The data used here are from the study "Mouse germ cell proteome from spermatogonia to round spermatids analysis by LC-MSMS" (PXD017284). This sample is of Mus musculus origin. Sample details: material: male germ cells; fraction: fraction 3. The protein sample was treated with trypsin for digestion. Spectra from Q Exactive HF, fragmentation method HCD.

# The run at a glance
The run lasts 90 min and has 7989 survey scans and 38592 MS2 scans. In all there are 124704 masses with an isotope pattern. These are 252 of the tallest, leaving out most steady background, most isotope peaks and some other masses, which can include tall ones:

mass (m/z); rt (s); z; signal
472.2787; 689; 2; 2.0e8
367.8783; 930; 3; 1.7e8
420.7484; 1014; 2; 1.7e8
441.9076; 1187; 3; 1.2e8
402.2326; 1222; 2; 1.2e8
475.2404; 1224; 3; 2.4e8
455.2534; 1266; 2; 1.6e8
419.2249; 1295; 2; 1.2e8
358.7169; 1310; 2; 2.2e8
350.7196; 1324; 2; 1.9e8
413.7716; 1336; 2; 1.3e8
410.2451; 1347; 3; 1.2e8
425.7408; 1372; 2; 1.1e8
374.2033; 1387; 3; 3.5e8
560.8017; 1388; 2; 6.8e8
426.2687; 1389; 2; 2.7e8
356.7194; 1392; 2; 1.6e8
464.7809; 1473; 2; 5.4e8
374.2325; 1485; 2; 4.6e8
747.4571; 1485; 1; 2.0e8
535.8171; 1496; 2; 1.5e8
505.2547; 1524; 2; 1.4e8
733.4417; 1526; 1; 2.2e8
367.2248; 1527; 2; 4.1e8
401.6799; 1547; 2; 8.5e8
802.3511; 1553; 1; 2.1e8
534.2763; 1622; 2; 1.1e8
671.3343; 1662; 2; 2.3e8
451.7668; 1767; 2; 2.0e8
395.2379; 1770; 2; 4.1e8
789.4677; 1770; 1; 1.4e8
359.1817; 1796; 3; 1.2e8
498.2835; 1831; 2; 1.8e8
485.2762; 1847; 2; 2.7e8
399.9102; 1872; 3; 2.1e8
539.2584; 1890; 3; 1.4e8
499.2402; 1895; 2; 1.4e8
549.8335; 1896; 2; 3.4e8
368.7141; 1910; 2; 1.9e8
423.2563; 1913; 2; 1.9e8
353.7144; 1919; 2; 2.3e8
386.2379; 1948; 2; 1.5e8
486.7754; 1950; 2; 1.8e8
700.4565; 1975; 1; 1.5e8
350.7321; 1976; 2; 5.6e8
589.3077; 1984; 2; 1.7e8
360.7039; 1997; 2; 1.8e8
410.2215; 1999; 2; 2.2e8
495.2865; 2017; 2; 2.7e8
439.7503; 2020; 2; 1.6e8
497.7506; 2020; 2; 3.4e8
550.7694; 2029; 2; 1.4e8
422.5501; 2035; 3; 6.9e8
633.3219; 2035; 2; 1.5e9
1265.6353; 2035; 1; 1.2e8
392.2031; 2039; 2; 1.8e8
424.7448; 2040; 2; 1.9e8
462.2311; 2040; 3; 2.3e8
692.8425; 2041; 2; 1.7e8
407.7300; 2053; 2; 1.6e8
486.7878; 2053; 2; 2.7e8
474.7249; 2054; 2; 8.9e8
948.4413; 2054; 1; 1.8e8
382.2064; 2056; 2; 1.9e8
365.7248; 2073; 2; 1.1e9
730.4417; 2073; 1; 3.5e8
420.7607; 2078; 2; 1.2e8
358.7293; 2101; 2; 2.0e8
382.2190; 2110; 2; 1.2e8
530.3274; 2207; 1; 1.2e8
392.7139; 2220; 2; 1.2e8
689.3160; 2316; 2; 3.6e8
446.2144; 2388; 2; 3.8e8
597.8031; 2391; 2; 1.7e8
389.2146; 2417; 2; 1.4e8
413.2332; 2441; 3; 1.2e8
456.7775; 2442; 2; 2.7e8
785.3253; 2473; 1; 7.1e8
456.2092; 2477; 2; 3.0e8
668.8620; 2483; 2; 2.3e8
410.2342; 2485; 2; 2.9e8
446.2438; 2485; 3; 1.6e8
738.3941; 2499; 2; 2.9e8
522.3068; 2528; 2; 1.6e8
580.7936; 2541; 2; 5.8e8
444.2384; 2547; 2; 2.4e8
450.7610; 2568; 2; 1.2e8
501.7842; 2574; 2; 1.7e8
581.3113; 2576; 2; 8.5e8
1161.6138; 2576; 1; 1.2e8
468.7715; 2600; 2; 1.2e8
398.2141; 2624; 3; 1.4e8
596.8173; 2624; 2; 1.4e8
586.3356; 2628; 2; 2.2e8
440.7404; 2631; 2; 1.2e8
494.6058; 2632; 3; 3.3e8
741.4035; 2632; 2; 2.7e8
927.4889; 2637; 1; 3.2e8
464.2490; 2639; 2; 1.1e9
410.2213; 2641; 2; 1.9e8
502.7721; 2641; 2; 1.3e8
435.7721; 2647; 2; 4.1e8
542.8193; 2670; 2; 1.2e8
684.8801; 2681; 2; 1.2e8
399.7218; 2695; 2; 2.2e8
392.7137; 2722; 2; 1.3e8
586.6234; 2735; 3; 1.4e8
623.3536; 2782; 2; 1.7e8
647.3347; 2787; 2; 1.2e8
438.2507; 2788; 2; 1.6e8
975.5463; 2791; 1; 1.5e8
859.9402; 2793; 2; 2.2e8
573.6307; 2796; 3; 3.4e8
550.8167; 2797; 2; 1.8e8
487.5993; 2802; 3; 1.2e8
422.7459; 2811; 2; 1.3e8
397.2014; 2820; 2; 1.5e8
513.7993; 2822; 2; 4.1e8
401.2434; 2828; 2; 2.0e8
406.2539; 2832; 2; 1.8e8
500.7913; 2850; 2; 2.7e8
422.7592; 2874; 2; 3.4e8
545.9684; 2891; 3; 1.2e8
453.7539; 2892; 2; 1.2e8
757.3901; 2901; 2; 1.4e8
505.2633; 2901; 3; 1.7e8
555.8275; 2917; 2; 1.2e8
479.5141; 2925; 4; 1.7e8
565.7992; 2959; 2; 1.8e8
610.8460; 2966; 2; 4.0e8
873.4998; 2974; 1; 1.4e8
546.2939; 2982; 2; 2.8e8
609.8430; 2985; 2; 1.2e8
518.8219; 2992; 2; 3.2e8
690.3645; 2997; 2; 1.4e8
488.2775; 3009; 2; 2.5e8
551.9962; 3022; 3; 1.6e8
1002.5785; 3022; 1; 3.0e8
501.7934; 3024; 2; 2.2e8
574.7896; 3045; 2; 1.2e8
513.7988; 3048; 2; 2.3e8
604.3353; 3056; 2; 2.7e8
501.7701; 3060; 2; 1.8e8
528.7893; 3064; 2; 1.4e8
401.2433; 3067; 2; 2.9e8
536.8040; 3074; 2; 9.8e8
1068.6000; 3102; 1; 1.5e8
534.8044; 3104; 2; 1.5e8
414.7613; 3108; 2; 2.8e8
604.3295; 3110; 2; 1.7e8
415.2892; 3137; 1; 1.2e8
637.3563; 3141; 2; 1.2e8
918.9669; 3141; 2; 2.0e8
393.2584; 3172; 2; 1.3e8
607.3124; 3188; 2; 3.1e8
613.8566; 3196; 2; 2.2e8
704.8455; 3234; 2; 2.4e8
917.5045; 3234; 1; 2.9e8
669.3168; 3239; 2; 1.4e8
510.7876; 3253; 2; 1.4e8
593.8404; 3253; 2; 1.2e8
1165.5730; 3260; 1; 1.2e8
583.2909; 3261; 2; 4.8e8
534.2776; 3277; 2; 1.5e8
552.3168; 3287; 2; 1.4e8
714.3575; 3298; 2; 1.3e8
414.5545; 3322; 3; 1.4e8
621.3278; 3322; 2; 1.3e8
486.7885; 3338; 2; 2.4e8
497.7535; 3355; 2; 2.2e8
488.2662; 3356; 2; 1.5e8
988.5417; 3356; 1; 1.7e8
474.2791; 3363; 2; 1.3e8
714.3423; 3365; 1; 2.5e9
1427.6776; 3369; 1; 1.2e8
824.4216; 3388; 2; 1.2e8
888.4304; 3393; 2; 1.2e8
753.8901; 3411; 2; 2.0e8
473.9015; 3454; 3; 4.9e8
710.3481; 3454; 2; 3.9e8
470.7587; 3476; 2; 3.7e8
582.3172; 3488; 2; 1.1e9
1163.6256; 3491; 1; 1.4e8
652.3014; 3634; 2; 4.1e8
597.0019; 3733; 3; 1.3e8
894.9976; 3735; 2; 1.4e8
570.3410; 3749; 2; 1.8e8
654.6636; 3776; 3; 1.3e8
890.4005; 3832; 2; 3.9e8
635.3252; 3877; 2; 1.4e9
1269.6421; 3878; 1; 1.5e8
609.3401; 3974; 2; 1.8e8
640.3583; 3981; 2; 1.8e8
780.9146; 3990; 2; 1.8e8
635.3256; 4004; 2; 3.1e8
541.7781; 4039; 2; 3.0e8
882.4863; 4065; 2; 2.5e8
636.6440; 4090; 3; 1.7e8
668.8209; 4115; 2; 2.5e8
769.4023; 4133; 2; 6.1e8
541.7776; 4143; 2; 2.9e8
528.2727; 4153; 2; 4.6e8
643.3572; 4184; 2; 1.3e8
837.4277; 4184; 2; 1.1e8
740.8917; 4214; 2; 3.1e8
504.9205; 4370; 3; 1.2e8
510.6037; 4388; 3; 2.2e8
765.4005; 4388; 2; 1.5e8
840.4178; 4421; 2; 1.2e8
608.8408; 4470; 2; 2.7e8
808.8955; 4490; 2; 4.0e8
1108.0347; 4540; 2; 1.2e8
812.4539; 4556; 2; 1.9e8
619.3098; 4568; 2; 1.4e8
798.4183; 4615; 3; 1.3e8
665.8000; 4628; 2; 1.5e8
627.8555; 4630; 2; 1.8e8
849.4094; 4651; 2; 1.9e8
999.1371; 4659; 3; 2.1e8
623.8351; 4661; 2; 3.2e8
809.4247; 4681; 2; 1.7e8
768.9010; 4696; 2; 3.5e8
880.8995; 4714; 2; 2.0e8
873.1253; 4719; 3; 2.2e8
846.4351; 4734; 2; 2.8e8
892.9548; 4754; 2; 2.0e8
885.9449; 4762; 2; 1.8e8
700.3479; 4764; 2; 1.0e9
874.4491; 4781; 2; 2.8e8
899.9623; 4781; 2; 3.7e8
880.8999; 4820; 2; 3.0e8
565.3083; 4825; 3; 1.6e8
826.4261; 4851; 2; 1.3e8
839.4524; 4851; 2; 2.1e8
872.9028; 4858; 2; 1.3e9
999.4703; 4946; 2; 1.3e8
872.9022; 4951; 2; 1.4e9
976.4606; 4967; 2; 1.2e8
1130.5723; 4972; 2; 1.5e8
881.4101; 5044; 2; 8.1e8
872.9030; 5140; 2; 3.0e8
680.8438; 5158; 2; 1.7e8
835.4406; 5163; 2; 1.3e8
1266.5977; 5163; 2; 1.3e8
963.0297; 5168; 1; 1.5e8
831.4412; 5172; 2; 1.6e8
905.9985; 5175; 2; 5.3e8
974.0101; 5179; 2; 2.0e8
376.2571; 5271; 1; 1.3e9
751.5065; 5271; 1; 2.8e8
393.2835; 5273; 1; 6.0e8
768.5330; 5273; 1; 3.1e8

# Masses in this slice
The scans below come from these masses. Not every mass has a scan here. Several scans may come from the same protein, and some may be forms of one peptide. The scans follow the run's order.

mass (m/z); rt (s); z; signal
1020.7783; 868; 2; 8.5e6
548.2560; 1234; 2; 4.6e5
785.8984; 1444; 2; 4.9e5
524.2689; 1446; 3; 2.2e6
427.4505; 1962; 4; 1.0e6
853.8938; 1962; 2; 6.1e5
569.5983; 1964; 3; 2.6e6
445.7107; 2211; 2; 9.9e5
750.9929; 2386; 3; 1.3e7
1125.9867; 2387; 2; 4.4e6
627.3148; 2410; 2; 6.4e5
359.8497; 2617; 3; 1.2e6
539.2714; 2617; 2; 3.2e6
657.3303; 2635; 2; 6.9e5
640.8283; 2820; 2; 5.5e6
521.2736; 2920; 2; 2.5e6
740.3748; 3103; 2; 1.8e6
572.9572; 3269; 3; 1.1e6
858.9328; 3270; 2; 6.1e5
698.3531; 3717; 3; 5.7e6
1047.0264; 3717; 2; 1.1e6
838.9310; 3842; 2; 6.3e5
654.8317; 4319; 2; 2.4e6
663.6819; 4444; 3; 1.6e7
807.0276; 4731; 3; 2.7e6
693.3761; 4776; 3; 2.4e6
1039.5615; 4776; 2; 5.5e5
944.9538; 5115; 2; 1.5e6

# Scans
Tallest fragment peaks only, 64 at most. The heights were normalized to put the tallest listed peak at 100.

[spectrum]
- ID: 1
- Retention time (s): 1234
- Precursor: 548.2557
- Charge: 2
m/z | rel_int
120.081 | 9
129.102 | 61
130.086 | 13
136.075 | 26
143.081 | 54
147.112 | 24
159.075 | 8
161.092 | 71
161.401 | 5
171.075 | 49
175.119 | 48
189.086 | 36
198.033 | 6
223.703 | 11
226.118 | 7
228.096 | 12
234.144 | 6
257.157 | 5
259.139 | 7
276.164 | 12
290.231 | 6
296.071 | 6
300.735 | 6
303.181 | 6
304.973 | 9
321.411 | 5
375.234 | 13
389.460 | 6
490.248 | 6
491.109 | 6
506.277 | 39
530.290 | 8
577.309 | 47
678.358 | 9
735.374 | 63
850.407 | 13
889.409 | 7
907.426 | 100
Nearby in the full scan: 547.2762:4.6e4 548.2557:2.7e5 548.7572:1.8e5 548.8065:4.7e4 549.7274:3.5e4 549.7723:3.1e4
Marked peaks: 159.075 int. TG; 161.092 a2; 171.075 b2-H2O; 175.119 y1; 189.086 b2; 228.096 b3-H2O; 259.139 y2-NH3; 276.164 y2; 375.234 y3; 506.277 y4; 577.309 y5; 678.358 y6; 735.374 y7; 850.407 y8; 889.409 y9-H2O; 907.426 y9
Possible sequences: {"STGDGTAMVTR": "almost certain"}
From: Succinate dehydrogenase [ubiquinone] flavoprotein subunit, mitochondrial (Sdha, Q8K2B3)

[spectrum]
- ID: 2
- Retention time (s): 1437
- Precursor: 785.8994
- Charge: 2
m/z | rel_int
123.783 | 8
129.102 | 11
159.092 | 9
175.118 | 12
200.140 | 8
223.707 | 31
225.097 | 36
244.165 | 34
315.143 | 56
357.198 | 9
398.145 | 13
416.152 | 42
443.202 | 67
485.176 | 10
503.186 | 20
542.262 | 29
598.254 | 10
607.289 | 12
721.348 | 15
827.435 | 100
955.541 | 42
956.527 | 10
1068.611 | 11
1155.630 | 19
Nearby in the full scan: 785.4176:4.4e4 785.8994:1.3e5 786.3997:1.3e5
Marked peaks: 175.118 y1; 225.097 int. HS; 398.145 b3-H2O; 416.152 b3; 485.176 b4-H2O; 503.186 b4; 542.262 b10-NH3²⁺; 598.254 b5-H2O; 827.435 y8; 955.541 y9; 1068.611 y10; 1155.630 y11
Possible sequences: {"DYHSLKPSATAPQR": "highly likely"}
From: Exportin-6 (Xpo6, Q924Z6)

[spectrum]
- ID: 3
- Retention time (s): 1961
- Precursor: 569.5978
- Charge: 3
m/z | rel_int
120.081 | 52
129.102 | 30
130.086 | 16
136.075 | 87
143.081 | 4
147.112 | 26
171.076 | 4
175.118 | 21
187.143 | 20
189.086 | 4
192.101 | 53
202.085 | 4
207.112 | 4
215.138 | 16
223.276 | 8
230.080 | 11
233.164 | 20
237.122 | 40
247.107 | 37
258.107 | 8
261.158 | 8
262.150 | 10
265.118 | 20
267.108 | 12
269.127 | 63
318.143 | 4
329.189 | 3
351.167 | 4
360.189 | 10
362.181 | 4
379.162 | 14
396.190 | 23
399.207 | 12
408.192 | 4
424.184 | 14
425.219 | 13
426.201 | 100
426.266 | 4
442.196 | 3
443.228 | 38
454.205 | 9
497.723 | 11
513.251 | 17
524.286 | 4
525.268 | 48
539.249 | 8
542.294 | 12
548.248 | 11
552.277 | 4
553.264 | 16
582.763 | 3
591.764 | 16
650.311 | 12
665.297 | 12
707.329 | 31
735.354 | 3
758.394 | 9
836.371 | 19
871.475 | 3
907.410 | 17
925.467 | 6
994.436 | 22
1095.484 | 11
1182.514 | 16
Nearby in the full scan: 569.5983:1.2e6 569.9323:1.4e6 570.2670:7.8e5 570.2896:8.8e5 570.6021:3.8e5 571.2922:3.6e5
Marked peaks: 120.081 immonium F; 136.075 immonium Y; 171.076 int. ST-H2O; 175.118 y1; 187.143 int. TL-CO; 189.086 int. ST; 215.138 int. TL; 233.164 int. LF-CO; 237.122 a2; 247.107 b2-H2O; 258.107 int. AEG; 261.158 int. LF; 262.150 y2; 265.118 b2; 360.189 b3-H2O; 399.207 y3; 454.205 y8²⁺; 497.723 y9²⁺; 513.251 y4; 525.268 b4; 539.249 y10-H2O²⁺; 548.248 y10²⁺; 582.763 y11-H2O²⁺; 591.764 y11²⁺; 650.311 y5; 665.297 y12²⁺; 707.329 y6; 836.371 y7; 907.410 y8; 994.436 y9; 1095.484 y10; 1182.514 y11
Possible sequences: {"YTLFSTSAEGHNHSR": "almost certain"}
From: Gem-associated protein 5 (Gemin5, Q8BX17)

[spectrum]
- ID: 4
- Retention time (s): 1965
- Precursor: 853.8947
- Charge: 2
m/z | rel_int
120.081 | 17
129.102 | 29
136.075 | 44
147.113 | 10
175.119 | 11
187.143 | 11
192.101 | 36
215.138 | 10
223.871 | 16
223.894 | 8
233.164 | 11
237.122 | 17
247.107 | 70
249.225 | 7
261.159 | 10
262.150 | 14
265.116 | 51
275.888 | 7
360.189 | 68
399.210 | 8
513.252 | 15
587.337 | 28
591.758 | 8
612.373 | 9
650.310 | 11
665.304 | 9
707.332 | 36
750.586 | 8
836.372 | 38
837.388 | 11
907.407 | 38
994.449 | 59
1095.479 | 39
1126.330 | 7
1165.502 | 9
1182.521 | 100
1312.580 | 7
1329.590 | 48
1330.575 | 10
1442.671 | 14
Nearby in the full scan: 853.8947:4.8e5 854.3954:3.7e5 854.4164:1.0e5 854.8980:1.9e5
The same neutral mass as scan 3, in a different charge state and at about the same time. Shared peaks include that scan's y6, y7, y8, y9, y10, y11, y11²⁺ and y12²⁺.
Marked peaks: 120.081 immonium F; 136.075 immonium Y; 175.119 y1; 187.143 int. TL-CO; 215.138 int. TL; 233.164 int. LF-CO; 237.122 a2; 247.107 b2-H2O; 261.159 int. LF; 262.150 y2; 265.116 b2; 360.189 b3-H2O; 399.210 y3; 513.252 y4; 591.758 y11²⁺; 650.310 y5; 665.304 y12²⁺; 707.332 y6; 836.372 y7; 907.407 y8; 994.449 y9; 1095.479 y10; 1165.502 y11-NH3; 1182.521 y11; 1312.580 y12-NH3; 1329.590 y12; 1442.671 y13
Possible sequences: {"YTLFSTSAEGHNHSR": "almost certain"}
From: Gem-associated protein 5 (Gemin5, Q8BX17)

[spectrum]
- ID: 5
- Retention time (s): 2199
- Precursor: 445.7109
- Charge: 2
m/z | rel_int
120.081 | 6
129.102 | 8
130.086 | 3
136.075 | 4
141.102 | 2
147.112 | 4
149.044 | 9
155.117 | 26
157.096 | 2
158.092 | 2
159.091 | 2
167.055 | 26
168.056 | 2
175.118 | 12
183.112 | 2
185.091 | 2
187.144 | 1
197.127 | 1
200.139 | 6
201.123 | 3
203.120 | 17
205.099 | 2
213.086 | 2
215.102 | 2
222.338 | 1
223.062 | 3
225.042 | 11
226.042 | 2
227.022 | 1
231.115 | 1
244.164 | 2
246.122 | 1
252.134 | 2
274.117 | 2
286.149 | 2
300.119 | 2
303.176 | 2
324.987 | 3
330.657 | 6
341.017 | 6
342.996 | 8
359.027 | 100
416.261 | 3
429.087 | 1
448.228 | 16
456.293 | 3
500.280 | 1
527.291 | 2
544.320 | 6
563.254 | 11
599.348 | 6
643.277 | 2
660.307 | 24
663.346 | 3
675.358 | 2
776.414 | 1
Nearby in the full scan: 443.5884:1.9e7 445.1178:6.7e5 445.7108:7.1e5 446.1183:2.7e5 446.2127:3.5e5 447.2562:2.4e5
Marked peaks: 158.092 y1-NH3; 159.091 immonium W; 175.118 y1; 203.120 a2; 231.115 b2; 300.119 int. PDS; 330.657 y5²⁺; 448.228 y3; 563.254 y4; 643.277 y5-NH3; 660.307 y5
Possible sequences: {"VMPDSWR": "almost certain"}
From: Phosphatidylserine lipase ABHD16A (Abhd16a, Q9Z1Q2)

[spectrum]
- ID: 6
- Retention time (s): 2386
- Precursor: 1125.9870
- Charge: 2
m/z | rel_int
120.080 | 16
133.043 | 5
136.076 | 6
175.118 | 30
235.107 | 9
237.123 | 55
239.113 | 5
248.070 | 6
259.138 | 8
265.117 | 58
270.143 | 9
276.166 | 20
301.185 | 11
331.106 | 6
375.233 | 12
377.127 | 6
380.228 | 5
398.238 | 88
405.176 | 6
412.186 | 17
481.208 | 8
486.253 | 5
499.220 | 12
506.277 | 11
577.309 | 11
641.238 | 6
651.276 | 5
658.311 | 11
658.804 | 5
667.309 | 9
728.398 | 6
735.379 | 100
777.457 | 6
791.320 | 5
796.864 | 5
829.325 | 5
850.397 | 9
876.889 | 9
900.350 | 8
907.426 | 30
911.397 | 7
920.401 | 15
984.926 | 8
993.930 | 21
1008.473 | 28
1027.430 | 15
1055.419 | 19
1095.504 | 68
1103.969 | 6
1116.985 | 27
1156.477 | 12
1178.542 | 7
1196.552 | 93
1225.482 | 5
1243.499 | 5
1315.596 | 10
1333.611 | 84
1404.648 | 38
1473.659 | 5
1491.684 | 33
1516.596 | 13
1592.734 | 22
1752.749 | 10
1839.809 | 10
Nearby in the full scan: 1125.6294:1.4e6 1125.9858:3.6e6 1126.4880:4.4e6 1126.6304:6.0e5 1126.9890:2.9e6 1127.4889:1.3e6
Compared with scan 1, this peptide measures about 1155.46 Da heavier. Recurring here: that scan's y1, y2, y3, y4, y5, y7, y8 and y9.
Marked peaks: 120.080 immonium F; 133.043 immonium C(cam); 136.076 immonium Y; 175.118 y1; 235.107 int. FS; 237.123 a2; 239.113 int. HT; 248.070 int. SC[Carbamidomethyl]; 259.138 y2-NH3; 265.117 b2; 276.166 y2; 375.233 y3; 412.186 b3; 481.208 b4-H2O; 499.220 b4; 506.277 y4; 577.309 y5; 641.238 b5-H2O; 667.309 y13²⁺; 735.379 y7; 796.864 y16²⁺; 850.397 y8; 876.889 y17²⁺; 900.350 b8-H2O; 907.426 y9; 911.397 y18-H2O²⁺; 920.401 y18²⁺; 984.926 y19-H2O²⁺; 993.930 y19²⁺; 1008.473 y10; 1027.430 a9; 1055.419 b9; 1095.504 y11; 1116.985 p-H2O²⁺; 1156.477 b10; 1178.542 y12-H2O; 1196.552 y12; 1225.482 b11-H2O; 1243.499 b11; 1315.596 y13-H2O; 1333.611 y13; 1404.648 y14; 1473.659 y15-H2O; 1491.684 y15; 1516.596 b14; 1592.734 y16; 1752.749 y17
Possible sequences: {"TYFSC[Carbamidomethyl]TSAHTSTGDGTAMVTR": "almost certain"}
From: Succinate dehydrogenase [ubiquinone] flavoprotein subunit, mitochondrial (Sdha, Q8K2B3)

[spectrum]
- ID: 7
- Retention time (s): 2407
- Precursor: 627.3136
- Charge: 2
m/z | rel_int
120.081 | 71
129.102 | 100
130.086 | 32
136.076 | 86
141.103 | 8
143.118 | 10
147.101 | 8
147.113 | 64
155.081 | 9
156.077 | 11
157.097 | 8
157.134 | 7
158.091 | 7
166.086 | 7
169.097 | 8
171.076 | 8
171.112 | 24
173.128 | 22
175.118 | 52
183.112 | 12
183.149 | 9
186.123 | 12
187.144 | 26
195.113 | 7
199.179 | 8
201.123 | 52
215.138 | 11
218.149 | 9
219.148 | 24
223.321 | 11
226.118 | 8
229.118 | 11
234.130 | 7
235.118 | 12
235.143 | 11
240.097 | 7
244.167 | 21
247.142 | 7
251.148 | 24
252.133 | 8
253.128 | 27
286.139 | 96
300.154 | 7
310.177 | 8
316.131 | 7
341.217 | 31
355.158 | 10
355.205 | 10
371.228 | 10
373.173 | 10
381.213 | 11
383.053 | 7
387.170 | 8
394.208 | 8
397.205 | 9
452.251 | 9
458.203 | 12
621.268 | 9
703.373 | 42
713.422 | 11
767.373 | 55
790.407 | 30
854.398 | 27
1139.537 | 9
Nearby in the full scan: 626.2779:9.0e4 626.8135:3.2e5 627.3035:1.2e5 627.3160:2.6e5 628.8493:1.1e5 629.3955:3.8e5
Marked peaks: 129.102 y1-H2O; 130.086 y1-NH3; 136.076 immonium Y; 143.118 a2; 147.113 y1; 171.112 b2; 286.139 b3; 310.177 y2; 316.131 int. PAM[Oxidation]; 373.173 int. GDLS; 381.213 y3; 387.170 int. PAM[Oxidation]A; 452.251 y4; 458.203 int. PAM[Oxidation]AA; 621.268 int. PAM[Oxidation]AAY; 703.373 y7-CH4SO; 767.373 y7; 790.407 y8-CH4SO; 854.398 y8; 1139.537 y11
Possible sequences: {"LGDLSPAM[Oxidation]AAYK picked at isotope +1": "almost certain"}
From: Gem-associated protein 5 (Gemin5, Q8BX17)

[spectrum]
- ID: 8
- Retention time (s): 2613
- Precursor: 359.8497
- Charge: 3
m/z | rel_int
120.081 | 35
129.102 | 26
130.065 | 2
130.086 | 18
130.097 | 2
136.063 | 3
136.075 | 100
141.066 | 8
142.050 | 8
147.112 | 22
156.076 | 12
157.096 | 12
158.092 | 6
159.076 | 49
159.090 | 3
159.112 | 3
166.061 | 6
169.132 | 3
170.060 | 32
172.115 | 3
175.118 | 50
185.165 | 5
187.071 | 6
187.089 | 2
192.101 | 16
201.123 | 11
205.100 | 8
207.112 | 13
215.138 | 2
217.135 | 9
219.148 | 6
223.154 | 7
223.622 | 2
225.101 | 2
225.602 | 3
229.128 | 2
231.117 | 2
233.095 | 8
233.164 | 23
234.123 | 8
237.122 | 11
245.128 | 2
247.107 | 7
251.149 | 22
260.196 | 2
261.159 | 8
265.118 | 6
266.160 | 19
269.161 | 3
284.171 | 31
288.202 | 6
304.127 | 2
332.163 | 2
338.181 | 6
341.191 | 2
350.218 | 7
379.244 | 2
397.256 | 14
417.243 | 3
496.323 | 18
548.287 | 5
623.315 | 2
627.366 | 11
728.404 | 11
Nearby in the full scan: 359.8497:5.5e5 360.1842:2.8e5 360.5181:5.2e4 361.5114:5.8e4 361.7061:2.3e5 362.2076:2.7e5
Marked peaks: 129.102 y1-H2O; 130.086 y1-NH3; 136.075 immonium Y; 147.112 y1; 159.076 a2; 187.071 b2; 266.160 y2-H2O; 284.171 y2; 332.163 int. TMV; 350.218 int. VLH; 379.244 y3-H2O; 397.256 y3; 496.323 y4; 627.366 y5; 728.404 y6
Possible sequences: {"N[Deamidated]AYTMVLHK": "almost certain"}
From: Cullin-3 (Cul3, Q9JLV5)

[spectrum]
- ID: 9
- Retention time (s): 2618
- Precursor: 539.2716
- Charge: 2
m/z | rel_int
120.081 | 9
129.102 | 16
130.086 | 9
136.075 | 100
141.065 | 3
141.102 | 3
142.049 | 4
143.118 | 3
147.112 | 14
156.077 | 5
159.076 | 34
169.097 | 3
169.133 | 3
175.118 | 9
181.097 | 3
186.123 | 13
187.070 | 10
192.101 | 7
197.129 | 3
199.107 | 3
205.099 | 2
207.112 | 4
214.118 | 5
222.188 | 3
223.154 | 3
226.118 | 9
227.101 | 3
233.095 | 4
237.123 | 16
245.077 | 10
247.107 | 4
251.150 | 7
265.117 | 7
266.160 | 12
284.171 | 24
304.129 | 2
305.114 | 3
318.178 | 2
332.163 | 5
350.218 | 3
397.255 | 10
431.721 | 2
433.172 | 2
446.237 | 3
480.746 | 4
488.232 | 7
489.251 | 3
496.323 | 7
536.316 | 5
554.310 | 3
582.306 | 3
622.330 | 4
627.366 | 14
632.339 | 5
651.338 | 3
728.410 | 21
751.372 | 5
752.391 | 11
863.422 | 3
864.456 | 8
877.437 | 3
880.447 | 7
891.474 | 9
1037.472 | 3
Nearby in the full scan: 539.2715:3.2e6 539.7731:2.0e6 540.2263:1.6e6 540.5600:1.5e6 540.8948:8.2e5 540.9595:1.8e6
The same neutral mass as scan 8, at another charge and at about the same time. Shared peaks include that scan's b2, y1, y2, y3, y4, y5 and y6.
Marked peaks: 129.102 y1-H2O; 130.086 y1-NH3; 136.075 immonium Y; 147.112 y1; 159.076 a2; 187.070 b2; 205.099 int. TM-CO; 223.154 int. LH-CO; 233.095 int. TM; 237.123 int. YT-CO; 247.107 int. YT-H2O; 251.150 int. LH; 265.117 int. YT; 266.160 y2-H2O; 284.171 y2; 332.163 int. TMV; 350.218 int. VLH; 397.255 y3; 433.172 b4-H2O; 446.237 y7²⁺; 496.323 y4; 627.366 y5; 728.410 y6; 891.474 y7
Possible sequences: {"N[Deamidated]AYTMVLHK": "almost certain"}
From: Cullin-3 (Cul3, Q9JLV5)

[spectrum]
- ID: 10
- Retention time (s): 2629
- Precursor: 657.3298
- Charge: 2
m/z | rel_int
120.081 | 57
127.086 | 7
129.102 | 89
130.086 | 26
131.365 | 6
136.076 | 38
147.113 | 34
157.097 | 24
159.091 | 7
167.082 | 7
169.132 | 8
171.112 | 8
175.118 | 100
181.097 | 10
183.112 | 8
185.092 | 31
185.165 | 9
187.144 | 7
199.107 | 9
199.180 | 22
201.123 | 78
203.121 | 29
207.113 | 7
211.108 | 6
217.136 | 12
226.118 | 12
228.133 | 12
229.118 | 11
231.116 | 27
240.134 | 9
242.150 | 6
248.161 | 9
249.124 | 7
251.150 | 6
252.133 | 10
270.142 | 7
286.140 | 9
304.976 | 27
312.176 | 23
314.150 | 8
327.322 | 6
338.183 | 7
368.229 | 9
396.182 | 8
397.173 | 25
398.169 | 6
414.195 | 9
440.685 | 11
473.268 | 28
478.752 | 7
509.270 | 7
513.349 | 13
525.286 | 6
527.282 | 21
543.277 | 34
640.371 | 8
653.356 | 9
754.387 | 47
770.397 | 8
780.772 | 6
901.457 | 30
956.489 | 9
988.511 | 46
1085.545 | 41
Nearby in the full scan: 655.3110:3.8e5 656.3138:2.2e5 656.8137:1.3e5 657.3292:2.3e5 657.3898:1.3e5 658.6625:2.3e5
Marked peaks: 120.081 immonium F; 175.118 y1; 201.123 a2; 211.108 b2-H2O; 229.118 b2; 312.176 y2; 525.286 y4; 543.277 y9²⁺; 653.356 y5; 754.387 y6; 901.457 y7; 988.511 y8; 1085.545 y9
Possible sequences: {"DLPSFTQNVHR": "almost certain"}
From: Exportin-6 (Xpo6, Q924Z6)

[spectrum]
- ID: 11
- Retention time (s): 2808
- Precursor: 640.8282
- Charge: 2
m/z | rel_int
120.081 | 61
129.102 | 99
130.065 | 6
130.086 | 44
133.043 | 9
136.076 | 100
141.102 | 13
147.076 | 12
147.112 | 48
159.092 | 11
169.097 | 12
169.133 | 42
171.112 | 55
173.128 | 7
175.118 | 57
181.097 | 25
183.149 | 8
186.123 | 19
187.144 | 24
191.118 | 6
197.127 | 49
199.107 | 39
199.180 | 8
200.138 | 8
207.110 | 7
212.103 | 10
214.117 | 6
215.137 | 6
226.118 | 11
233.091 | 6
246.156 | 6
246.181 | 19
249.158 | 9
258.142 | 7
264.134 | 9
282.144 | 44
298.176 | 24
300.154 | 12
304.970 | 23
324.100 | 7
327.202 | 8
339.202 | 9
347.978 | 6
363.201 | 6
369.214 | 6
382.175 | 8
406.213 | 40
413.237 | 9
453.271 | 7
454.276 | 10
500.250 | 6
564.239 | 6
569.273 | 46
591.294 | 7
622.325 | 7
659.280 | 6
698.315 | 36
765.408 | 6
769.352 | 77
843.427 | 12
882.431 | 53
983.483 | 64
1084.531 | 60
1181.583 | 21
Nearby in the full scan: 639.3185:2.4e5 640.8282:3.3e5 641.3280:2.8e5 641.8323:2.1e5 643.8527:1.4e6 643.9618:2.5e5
Marked peaks: 129.102 y1-H2O; 130.086 y1-NH3; 133.043 immonium C(cam); 136.076 immonium Y; 147.112 y1; 169.133 a2; 171.112 int. PT-CO; 181.097 int. PT-H2O; 187.144 int. TL-CO; 197.127 b2; 199.107 int. PT; 215.137 int. TL; 246.181 y2; 282.144 int. PTT-H2O; 298.176 b3; 300.154 int. PTT; 324.100 int. YC[Carbamidomethyl]; 406.213 y3; 413.237 int. PTTL; 569.273 y4; 591.294 y10²⁺; 698.315 y5; 769.352 y6; 882.431 y7; 983.483 y8; 1084.531 y9; 1181.583 y10
Possible sequences: {"VPTTLAEYC[Carbamidomethyl]VK": "almost certain"}
From: Ubiquitin-conjugating enzyme E2 R1 (Cdc34, Q8CFI2)

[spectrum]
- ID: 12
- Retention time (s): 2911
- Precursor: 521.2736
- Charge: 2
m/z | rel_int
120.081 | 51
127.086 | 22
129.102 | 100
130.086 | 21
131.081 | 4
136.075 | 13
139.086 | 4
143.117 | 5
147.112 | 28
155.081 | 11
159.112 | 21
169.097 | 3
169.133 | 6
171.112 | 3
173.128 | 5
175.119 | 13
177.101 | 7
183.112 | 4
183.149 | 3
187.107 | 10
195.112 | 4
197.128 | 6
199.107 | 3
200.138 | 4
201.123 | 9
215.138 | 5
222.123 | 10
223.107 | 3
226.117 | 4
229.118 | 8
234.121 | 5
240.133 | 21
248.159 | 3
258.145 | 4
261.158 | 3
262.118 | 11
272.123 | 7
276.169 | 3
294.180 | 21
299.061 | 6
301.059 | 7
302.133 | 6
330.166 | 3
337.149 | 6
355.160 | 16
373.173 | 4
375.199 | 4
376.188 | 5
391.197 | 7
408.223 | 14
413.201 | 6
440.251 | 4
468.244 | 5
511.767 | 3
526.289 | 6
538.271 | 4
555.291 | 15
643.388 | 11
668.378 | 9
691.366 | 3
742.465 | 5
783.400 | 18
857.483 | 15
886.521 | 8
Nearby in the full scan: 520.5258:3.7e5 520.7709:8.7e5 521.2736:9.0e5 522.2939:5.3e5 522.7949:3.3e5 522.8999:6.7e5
Marked peaks: 120.081 immonium F; 129.102 y1-H2O; 130.086 y1-NH3; 147.112 y1; 240.133 b2-H2O; 258.145 b2; 276.169 y2-H2O; 294.180 y2; 355.160 b3-H2O; 373.173 b3; 375.199 int. LFN; 376.188 int. DLF; 391.197 y3-NH3; 408.223 y3; 468.244 b4-H2O; 511.767 p-H2O²⁺; 555.291 y4; 668.378 y5; 783.400 y6
Possible sequences: {"EKDLFNFK picked at isotope +1": "almost certain"}
From: E3 ubiquitin-protein ligase BRE1A (Rnf20, Q5DTM8)

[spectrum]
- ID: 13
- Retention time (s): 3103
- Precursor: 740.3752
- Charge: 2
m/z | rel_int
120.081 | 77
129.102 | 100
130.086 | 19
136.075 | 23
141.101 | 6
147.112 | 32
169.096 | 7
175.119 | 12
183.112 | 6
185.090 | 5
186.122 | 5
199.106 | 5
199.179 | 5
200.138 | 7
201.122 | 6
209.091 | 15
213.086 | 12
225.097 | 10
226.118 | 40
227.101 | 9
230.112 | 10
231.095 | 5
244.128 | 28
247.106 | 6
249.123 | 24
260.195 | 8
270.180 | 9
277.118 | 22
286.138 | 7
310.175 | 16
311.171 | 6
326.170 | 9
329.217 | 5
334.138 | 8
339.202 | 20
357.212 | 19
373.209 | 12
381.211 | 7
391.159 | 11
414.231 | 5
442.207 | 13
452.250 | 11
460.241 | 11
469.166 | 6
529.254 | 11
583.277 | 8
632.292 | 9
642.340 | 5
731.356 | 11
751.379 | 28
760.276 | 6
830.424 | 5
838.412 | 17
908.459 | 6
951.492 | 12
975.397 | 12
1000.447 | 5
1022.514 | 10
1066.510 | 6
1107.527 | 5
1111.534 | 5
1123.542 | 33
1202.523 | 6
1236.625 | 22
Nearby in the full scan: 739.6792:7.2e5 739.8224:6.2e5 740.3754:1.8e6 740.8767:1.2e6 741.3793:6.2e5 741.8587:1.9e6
Marked peaks: 129.102 y1-H2O; 130.086 y1-NH3; 136.075 immonium Y; 141.101 int. PA-CO; 147.112 y1; 169.096 int. PA; 183.112 int. LS-H2O; 185.090 int. SP; 201.122 int. LS; 226.118 b2-H2O; 227.101 b2-NH3; 244.128 b2; 286.138 int. LGD; 310.175 y2; 329.217 a3; 339.202 b3-H2O; 357.212 b3; 381.211 y3; 414.231 b4; 442.207 int. PAMAA; 452.250 y4; 529.254 b5; 642.340 b6; 751.379 y7; 838.412 y8; 951.492 y9; 1066.510 y10; 1123.542 y11; 1236.625 y12
Possible sequences: {"DKLGDLSPAMAAYK": "almost certain"}
From: Gem-associated protein 5 (Gemin5, Q8BX17)

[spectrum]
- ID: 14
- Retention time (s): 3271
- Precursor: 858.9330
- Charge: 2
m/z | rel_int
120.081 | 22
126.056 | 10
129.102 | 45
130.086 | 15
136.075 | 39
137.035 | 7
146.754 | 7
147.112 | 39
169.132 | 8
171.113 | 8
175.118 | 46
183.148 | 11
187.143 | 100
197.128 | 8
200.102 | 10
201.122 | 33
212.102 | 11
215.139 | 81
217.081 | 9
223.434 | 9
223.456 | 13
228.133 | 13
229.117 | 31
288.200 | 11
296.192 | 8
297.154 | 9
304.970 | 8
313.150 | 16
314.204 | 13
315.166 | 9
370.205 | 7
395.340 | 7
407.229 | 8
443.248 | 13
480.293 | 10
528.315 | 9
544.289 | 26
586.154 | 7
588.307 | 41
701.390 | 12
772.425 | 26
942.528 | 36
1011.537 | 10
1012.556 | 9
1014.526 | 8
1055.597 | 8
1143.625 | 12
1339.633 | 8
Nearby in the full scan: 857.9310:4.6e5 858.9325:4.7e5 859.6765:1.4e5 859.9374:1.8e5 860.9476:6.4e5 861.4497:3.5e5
Marked peaks: 129.102 y1-H2O; 130.086 y1-NH3; 147.112 y1; 187.143 a2; 197.128 b2-H2O; 215.139 b2; 296.192 b3-H2O; 314.204 b3; 407.229 y3; 443.248 b4; 480.293 y4-CH4SO; 544.289 y4; 1014.526 y9
Possible sequences: {"TIVEMENSGLVHM[Oxidation]LK": "almost certain"}
From: Cullin-3 (Cul3, Q9JLV5)

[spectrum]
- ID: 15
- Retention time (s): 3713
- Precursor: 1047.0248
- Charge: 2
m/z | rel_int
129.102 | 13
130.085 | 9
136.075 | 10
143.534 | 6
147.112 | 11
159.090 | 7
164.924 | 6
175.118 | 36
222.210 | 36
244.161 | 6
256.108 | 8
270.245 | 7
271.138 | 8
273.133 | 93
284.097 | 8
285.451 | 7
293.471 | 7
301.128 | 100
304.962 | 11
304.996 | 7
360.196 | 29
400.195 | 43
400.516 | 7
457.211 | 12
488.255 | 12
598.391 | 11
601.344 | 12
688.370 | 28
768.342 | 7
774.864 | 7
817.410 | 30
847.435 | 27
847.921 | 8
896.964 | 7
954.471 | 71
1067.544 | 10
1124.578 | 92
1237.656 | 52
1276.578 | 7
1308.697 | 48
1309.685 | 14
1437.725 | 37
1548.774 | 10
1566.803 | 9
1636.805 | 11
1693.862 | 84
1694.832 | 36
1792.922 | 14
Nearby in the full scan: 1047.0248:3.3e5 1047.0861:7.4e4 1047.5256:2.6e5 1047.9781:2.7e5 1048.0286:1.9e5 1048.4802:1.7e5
Marked peaks: 159.090 immonium W; 175.118 y1; 273.133 a2; 284.097 b2-NH3; 301.128 b2; 360.196 y3; 400.195 b3; 457.211 b4; 488.255 y4; 601.344 y5; 688.370 y6; 817.410 y7; 847.435 y16²⁺; 896.964 y17²⁺; 954.471 y8; 1067.544 y9; 1124.578 y10; 1237.656 y11; 1308.697 y12; 1437.725 y13; 1548.774 y14-NH3; 1693.862 y16; 1792.922 y17
Possible sequences: {"NWVGAQEALGLHESLQGQR": "almost certain"}
From: Gem-associated protein 5 (Gemin5, Q8BX17)

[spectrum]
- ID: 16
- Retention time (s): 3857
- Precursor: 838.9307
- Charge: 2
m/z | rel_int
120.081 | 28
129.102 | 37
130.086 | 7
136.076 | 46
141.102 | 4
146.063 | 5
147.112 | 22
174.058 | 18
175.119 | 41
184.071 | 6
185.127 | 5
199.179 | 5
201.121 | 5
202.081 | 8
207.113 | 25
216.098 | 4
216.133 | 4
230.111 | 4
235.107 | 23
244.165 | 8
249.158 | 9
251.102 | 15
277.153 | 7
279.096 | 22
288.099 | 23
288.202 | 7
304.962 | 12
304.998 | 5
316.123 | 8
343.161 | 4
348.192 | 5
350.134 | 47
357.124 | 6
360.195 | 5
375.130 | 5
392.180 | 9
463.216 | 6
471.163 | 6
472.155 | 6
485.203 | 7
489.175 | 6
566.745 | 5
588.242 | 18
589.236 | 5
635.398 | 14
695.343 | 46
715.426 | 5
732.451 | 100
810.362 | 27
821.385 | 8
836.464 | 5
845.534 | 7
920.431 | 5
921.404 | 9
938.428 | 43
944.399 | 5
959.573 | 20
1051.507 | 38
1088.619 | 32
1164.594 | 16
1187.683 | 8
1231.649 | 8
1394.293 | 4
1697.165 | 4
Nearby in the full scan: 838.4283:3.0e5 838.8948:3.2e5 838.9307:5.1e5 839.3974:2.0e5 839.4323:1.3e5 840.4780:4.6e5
Marked peaks: 175.119 y1; 288.202 y2; 316.123 int. NSN; 343.161 int. NVE; 472.155 b4-H2O; 589.236 b5; 635.398 y5; 715.426 y6-NH3; 732.451 y6; 845.534 y7; 959.573 y8; 1088.619 y9; 1187.683 y10
Possible sequences: {"[Carbamyl]-MNSNVENLPPHIIR": "highly likely"}
From: Ubiquitin-conjugating enzyme E2 S (Ube2s, Q921J4)

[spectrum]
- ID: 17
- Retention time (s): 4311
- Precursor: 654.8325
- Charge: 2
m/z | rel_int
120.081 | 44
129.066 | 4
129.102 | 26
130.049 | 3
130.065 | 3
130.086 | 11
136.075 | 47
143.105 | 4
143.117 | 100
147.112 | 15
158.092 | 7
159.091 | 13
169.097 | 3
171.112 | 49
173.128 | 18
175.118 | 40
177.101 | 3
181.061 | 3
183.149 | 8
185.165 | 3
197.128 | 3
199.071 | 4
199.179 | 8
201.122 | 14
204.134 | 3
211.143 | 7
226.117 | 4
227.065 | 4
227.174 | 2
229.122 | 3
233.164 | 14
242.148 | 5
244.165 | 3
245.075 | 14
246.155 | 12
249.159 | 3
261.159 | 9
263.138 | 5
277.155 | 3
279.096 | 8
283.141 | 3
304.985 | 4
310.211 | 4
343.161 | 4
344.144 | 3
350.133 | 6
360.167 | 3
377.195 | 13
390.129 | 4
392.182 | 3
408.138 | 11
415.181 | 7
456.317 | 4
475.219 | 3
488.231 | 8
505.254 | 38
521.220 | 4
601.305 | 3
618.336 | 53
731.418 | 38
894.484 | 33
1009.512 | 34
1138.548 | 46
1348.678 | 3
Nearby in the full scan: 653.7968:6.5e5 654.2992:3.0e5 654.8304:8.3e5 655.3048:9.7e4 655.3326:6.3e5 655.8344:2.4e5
Marked peaks: 136.075 immonium Y; 143.117 a2; 158.092 y1-NH3; 171.112 b2; 175.118 y1; 199.179 int. LI-CO; 227.065 int. EN[Deamidated]-H2O; 227.174 int. LI; 242.148 int. IQ; 245.075 int. EN[Deamidated]; 246.155 y2; 249.159 int. YL-CO; 277.155 int. YL; 279.096 int. N[Deamidated]Y; 344.144 int. VEN[Deamidated]; 360.167 y3-NH3; 377.195 y3; 390.129 int. EN[Deamidated]Y-H2O; 392.182 int. N[Deamidated]YL; 408.138 int. EN[Deamidated]Y; 415.181 b4; 488.231 y4-NH3; 505.254 y4; 521.220 int. EN[Deamidated]YL; 601.305 y5-NH3; 618.336 y5; 731.418 y6; 894.484 y7; 1009.512 y8; 1138.548 y9
Possible sequences: {"AVEN[Deamidated]YLIQMAR": "almost certain"}
From: Programmed cell death protein 5 (Pdcd5, P56812)

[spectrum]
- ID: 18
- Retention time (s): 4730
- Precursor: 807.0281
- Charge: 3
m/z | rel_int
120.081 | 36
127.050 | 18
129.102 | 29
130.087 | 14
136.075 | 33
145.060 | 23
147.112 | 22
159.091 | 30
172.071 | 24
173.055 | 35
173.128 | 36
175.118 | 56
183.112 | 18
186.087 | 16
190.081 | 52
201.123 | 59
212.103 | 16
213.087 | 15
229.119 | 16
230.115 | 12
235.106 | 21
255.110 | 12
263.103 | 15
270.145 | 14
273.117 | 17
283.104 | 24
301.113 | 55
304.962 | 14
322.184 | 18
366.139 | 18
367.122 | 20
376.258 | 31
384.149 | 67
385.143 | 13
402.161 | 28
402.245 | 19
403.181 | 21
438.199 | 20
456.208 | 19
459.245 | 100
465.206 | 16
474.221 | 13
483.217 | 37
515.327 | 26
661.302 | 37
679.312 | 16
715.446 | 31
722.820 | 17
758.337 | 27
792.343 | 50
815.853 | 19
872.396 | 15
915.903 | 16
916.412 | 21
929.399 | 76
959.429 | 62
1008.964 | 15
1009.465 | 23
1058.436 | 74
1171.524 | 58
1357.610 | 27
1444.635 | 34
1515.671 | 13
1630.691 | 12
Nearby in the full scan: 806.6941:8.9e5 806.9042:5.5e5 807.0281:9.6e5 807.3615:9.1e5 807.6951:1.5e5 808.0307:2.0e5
Marked peaks: 120.081 immonium F; 145.060 a2; 159.091 immonium W; 173.055 b2; 173.128 int. TV-CO; 175.118 y1; 183.112 int. TV-H2O; 186.087 int. GQ; 201.123 int. TV; 229.119 int. LD; 273.117 a3; 283.104 b3-H2O; 301.113 b3; 322.184 y2; 384.149 b4-H2O; 402.161 b4; 403.181 int. SSLD; 459.245 y3; 465.206 y7²⁺; 483.217 b5-H2O; 661.302 y5; 679.312 y10²⁺; 722.820 y11²⁺; 758.337 y12²⁺; 792.343 y6; 815.853 y13²⁺; 872.396 y14²⁺; 915.903 y15²⁺; 916.412 y15²⁺ iso1; 929.399 y7; 959.429 y16²⁺; 1008.964 y17²⁺; 1009.465 y17²⁺ iso1; 1058.436 y8; 1171.524 y9; 1357.610 y10; 1444.635 y11; 1515.671 y12; 1630.691 y13
Possible sequences: {"N[Deamidated]GQTVSSLDASWLEHMSDHFR picked at isotope +1": "highly likely"}
From: Raftlin (Rftn1, Q6A0D4)

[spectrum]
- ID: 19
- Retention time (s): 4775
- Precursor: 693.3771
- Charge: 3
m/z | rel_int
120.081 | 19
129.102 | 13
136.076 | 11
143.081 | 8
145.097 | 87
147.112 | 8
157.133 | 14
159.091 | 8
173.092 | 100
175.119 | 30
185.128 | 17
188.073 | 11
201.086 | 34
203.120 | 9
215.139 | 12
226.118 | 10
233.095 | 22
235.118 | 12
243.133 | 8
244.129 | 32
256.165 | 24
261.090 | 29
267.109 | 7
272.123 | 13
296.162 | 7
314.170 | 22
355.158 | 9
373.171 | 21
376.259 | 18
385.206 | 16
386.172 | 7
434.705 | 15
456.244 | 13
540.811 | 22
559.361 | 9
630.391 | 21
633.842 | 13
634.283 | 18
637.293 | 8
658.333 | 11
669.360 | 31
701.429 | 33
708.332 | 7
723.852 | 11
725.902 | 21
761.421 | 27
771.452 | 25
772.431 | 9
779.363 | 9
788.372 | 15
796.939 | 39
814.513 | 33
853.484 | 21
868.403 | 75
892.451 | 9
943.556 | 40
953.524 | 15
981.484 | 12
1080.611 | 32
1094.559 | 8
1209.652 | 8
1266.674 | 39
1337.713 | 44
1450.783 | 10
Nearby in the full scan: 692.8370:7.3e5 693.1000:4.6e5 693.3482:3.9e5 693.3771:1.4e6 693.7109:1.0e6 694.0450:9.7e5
Marked peaks: 143.081 int. AA; 145.097 a2; 157.133 int. LA-CO; 173.092 b2; 175.119 y1; 185.128 int. LA; 201.086 int. AE; 215.139 int. EL-CO; 226.118 b3-H2O; 243.133 int. EL; 244.129 b3; 256.165 int. LAA; 267.109 int. EH; 272.123 int. AAE; 296.162 int. AEL-H2O; 314.170 int. AEL; 355.158 b4-H2O; 373.171 b4; 385.206 int. AAEL; 540.811 y10²⁺; 559.361 y5; 630.391 y6; 633.842 y12²⁺; 669.360 y13²⁺; 701.429 y7; 725.902 y14²⁺; 761.421 y15²⁺; 796.939 y16²⁺; 814.513 y8; 853.484 y17²⁺; 943.556 y9; 953.524 y19²⁺; 1080.611 y10; 1209.652 y11; 1266.674 y12; 1337.713 y13
Possible sequences: {"TAAELAAIAGEHELAASLALR": "almost certain"}
From: Gem-associated protein 5 (Gemin5, Q8BX17)

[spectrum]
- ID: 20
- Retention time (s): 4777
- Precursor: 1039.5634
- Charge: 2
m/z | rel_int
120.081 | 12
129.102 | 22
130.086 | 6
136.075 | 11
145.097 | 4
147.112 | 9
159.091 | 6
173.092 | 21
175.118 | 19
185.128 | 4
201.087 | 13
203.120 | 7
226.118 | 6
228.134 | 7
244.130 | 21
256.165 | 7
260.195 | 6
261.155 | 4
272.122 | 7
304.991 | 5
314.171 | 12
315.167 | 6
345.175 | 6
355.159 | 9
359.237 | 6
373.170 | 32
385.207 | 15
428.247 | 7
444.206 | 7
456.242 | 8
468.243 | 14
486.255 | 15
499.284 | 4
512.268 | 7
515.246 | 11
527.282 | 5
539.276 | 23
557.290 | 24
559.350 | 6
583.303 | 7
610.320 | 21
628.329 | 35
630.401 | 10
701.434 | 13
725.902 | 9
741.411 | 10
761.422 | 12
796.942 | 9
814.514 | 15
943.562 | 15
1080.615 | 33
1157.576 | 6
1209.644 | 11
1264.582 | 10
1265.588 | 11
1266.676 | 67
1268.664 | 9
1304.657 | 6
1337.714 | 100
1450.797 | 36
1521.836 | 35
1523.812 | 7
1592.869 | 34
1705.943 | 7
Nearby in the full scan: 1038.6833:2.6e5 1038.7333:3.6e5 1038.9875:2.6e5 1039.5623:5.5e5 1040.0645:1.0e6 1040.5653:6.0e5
Same neutral mass as scan 19, at another charge and at about the same time. The peaks in common include scan 19's y9, y10, y11, y12, y13, y14²⁺, y15²⁺ and y16²⁺.
Marked peaks: 145.097 a2; 173.092 b2; 175.118 y1; 185.128 int. LA; 201.087 int. AE; 226.118 b3-H2O; 244.130 b3; 256.165 int. LAA; 272.122 int. AAE; 314.171 int. AEL; 345.175 a4; 355.159 b4-H2O; 359.237 y3; 373.170 b4; 385.207 int. AAEL; 468.243 b5-H2O; 486.255 b5; 539.276 b6-H2O; 557.290 b6; 559.350 y5; 610.320 b7-H2O; 628.329 b7; 701.434 y7; 725.902 y14²⁺; 741.411 b8; 761.422 y15²⁺; 796.942 y16²⁺; 814.514 y8; 943.562 y9; 1080.615 y10; 1209.644 y11; 1266.676 y12; 1337.714 y13; 1450.797 y14; 1521.836 y15; 1592.869 y16; 1705.943 y17
Possible sequences: {"TAAELAAIAGEHELAASLALR": "almost certain"}
From: Gem-associated protein 5 (Gemin5, Q8BX17)

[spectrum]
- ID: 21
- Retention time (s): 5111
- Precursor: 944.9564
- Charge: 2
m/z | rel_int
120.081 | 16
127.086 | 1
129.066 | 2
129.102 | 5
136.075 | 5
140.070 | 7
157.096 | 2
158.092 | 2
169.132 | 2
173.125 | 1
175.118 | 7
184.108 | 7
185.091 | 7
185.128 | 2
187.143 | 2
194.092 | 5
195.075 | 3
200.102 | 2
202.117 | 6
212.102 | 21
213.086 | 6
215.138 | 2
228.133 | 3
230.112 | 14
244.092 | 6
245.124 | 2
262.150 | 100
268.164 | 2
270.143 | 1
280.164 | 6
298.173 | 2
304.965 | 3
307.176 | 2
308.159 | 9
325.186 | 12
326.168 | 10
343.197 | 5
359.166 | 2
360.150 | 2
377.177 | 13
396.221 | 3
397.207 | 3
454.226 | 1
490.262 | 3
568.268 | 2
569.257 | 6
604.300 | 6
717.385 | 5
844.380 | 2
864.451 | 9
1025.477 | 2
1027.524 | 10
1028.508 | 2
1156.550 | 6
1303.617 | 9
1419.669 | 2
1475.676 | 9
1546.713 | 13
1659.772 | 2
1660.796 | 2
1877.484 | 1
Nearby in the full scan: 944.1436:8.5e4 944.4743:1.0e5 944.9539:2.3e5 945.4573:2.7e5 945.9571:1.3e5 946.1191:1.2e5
Marked peaks: 120.081 immonium F; 129.066 int. AG; 136.075 immonium Y; 158.092 y1-NH3; 175.118 y1; 185.128 int. IA; 187.143 int. TI-CO; 202.117 a2; 212.102 b2-H2O; 213.086 b2-NH3; 215.138 int. TI; 228.133 int. LN; 230.112 b2; 244.092 int. AGD; 245.124 y2-NH3; 262.150 y2; 325.186 b3-H2O; 326.168 b3-NH3; 343.197 b3; 359.166 y3-H2O; 360.150 y3-NH3; 377.177 y3; 396.221 b4-H2O; 397.207 b4-NH3; 454.226 b5-NH3; 490.262 y4; 568.268 b6-H2O; 569.257 b6-NH3; 604.300 y5; 717.385 y6; 844.380 b8-H2O; 864.451 y7; 1027.524 y8; 1156.550 y9; 1303.617 y10; 1475.676 y12; 1546.713 y13; 1659.772 y14
Possible sequences: {"QTIAGDFEYFLNLN[Deamidated]SR": "almost certain"}
From: Cullin-3 (Cul3, Q9JLV5)

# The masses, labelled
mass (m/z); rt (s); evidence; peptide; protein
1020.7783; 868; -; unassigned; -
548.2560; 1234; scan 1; STGDGTAMVTR; Sdha
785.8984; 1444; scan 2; DYHSLKPSATAPQR; Xpo6
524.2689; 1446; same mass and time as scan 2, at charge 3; DYHSLKPSATAPQR; Xpo6
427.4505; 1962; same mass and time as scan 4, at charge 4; YTLFSTSAEGHNHSR; Gemin5
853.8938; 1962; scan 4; YTLFSTSAEGHNHSR; Gemin5
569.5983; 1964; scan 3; YTLFSTSAEGHNHSR; Gemin5
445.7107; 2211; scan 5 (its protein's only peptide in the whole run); VMPDSWR; Abhd16a (rests on one peptide)
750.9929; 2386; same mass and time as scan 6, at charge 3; TYFSC[Carbamidomethyl]TSAHTSTGDGTAMVTR; Sdha
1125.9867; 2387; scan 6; TYFSC[Carbamidomethyl]TSAHTSTGDGTAMVTR; Sdha
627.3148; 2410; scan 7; LGDLSPAM[Oxidation]AAYK picked at isotope +1; Gemin5
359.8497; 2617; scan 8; N[Deamidated]AYTMVLHK; Cul3
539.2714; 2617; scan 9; N[Deamidated]AYTMVLHK; Cul3
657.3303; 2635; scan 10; DLPSFTQNVHR; Xpo6
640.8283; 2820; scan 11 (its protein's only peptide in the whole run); VPTTLAEYC[Carbamidomethyl]VK; Cdc34 (rests on one peptide)
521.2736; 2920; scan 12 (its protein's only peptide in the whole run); EKDLFNFK picked at isotope +1; Rnf20 (rests on one peptide)
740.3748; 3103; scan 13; DKLGDLSPAMAAYK; Gemin5
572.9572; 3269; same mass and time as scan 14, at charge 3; TIVEMENSGLVHM[Oxidation]LK; Cul3
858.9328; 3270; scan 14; TIVEMENSGLVHM[Oxidation]LK; Cul3
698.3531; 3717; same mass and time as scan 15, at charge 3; NWVGAQEALGLHESLQGQR; Gemin5
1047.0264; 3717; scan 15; NWVGAQEALGLHESLQGQR; Gemin5
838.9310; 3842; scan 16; [Carbamyl]-MNSNVENLPPHIIR; Ube2s
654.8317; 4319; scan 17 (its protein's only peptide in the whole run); AVEN[Deamidated]YLIQMAR; Pdcd5 (rests on one peptide)
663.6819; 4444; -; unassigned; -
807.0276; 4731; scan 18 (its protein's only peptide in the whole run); N[Deamidated]GQTVSSLDASWLEHMSDHFR picked at isotope +1; Rftn1 (rests on one peptide)
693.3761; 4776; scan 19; TAAELAAIAGEHELAASLALR; Gemin5
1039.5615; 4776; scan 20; TAAELAAIAGEHELAASLALR; Gemin5
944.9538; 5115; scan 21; QTIAGDFEYFLNLN[Deamidated]SR; Cul3

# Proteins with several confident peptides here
- Scans 1 and 6: 2 peptides of Succinate dehydrogenase [ubiquinone] flavoprotein subunit, mitochondrial (Sdha, Q8K2B3). These scans cover residues 262-282 of its 664 residues.
- Scans 2 and 10: 2 peptides of Exportin-6 (Xpo6, Q924Z6). These scans cover residues 761-774 and 1093-1103 of its 1125 residues.
- Scans 3, 4, 7, 13, 15, 19 and 20: 5 peptides of Gem-associated protein 5 (Gemin5, Q8BX17). These scans cover residues 321-335, 1069-1089, 1099-1117 and 1260-1273 of its 1502 residues.
- Scans 8, 9, 14 and 21: 3 peptides of Cullin-3 (Cul3, Q9JLV5). These scans cover residues 60-68, 275-289 and 368-383 of its 768 residues.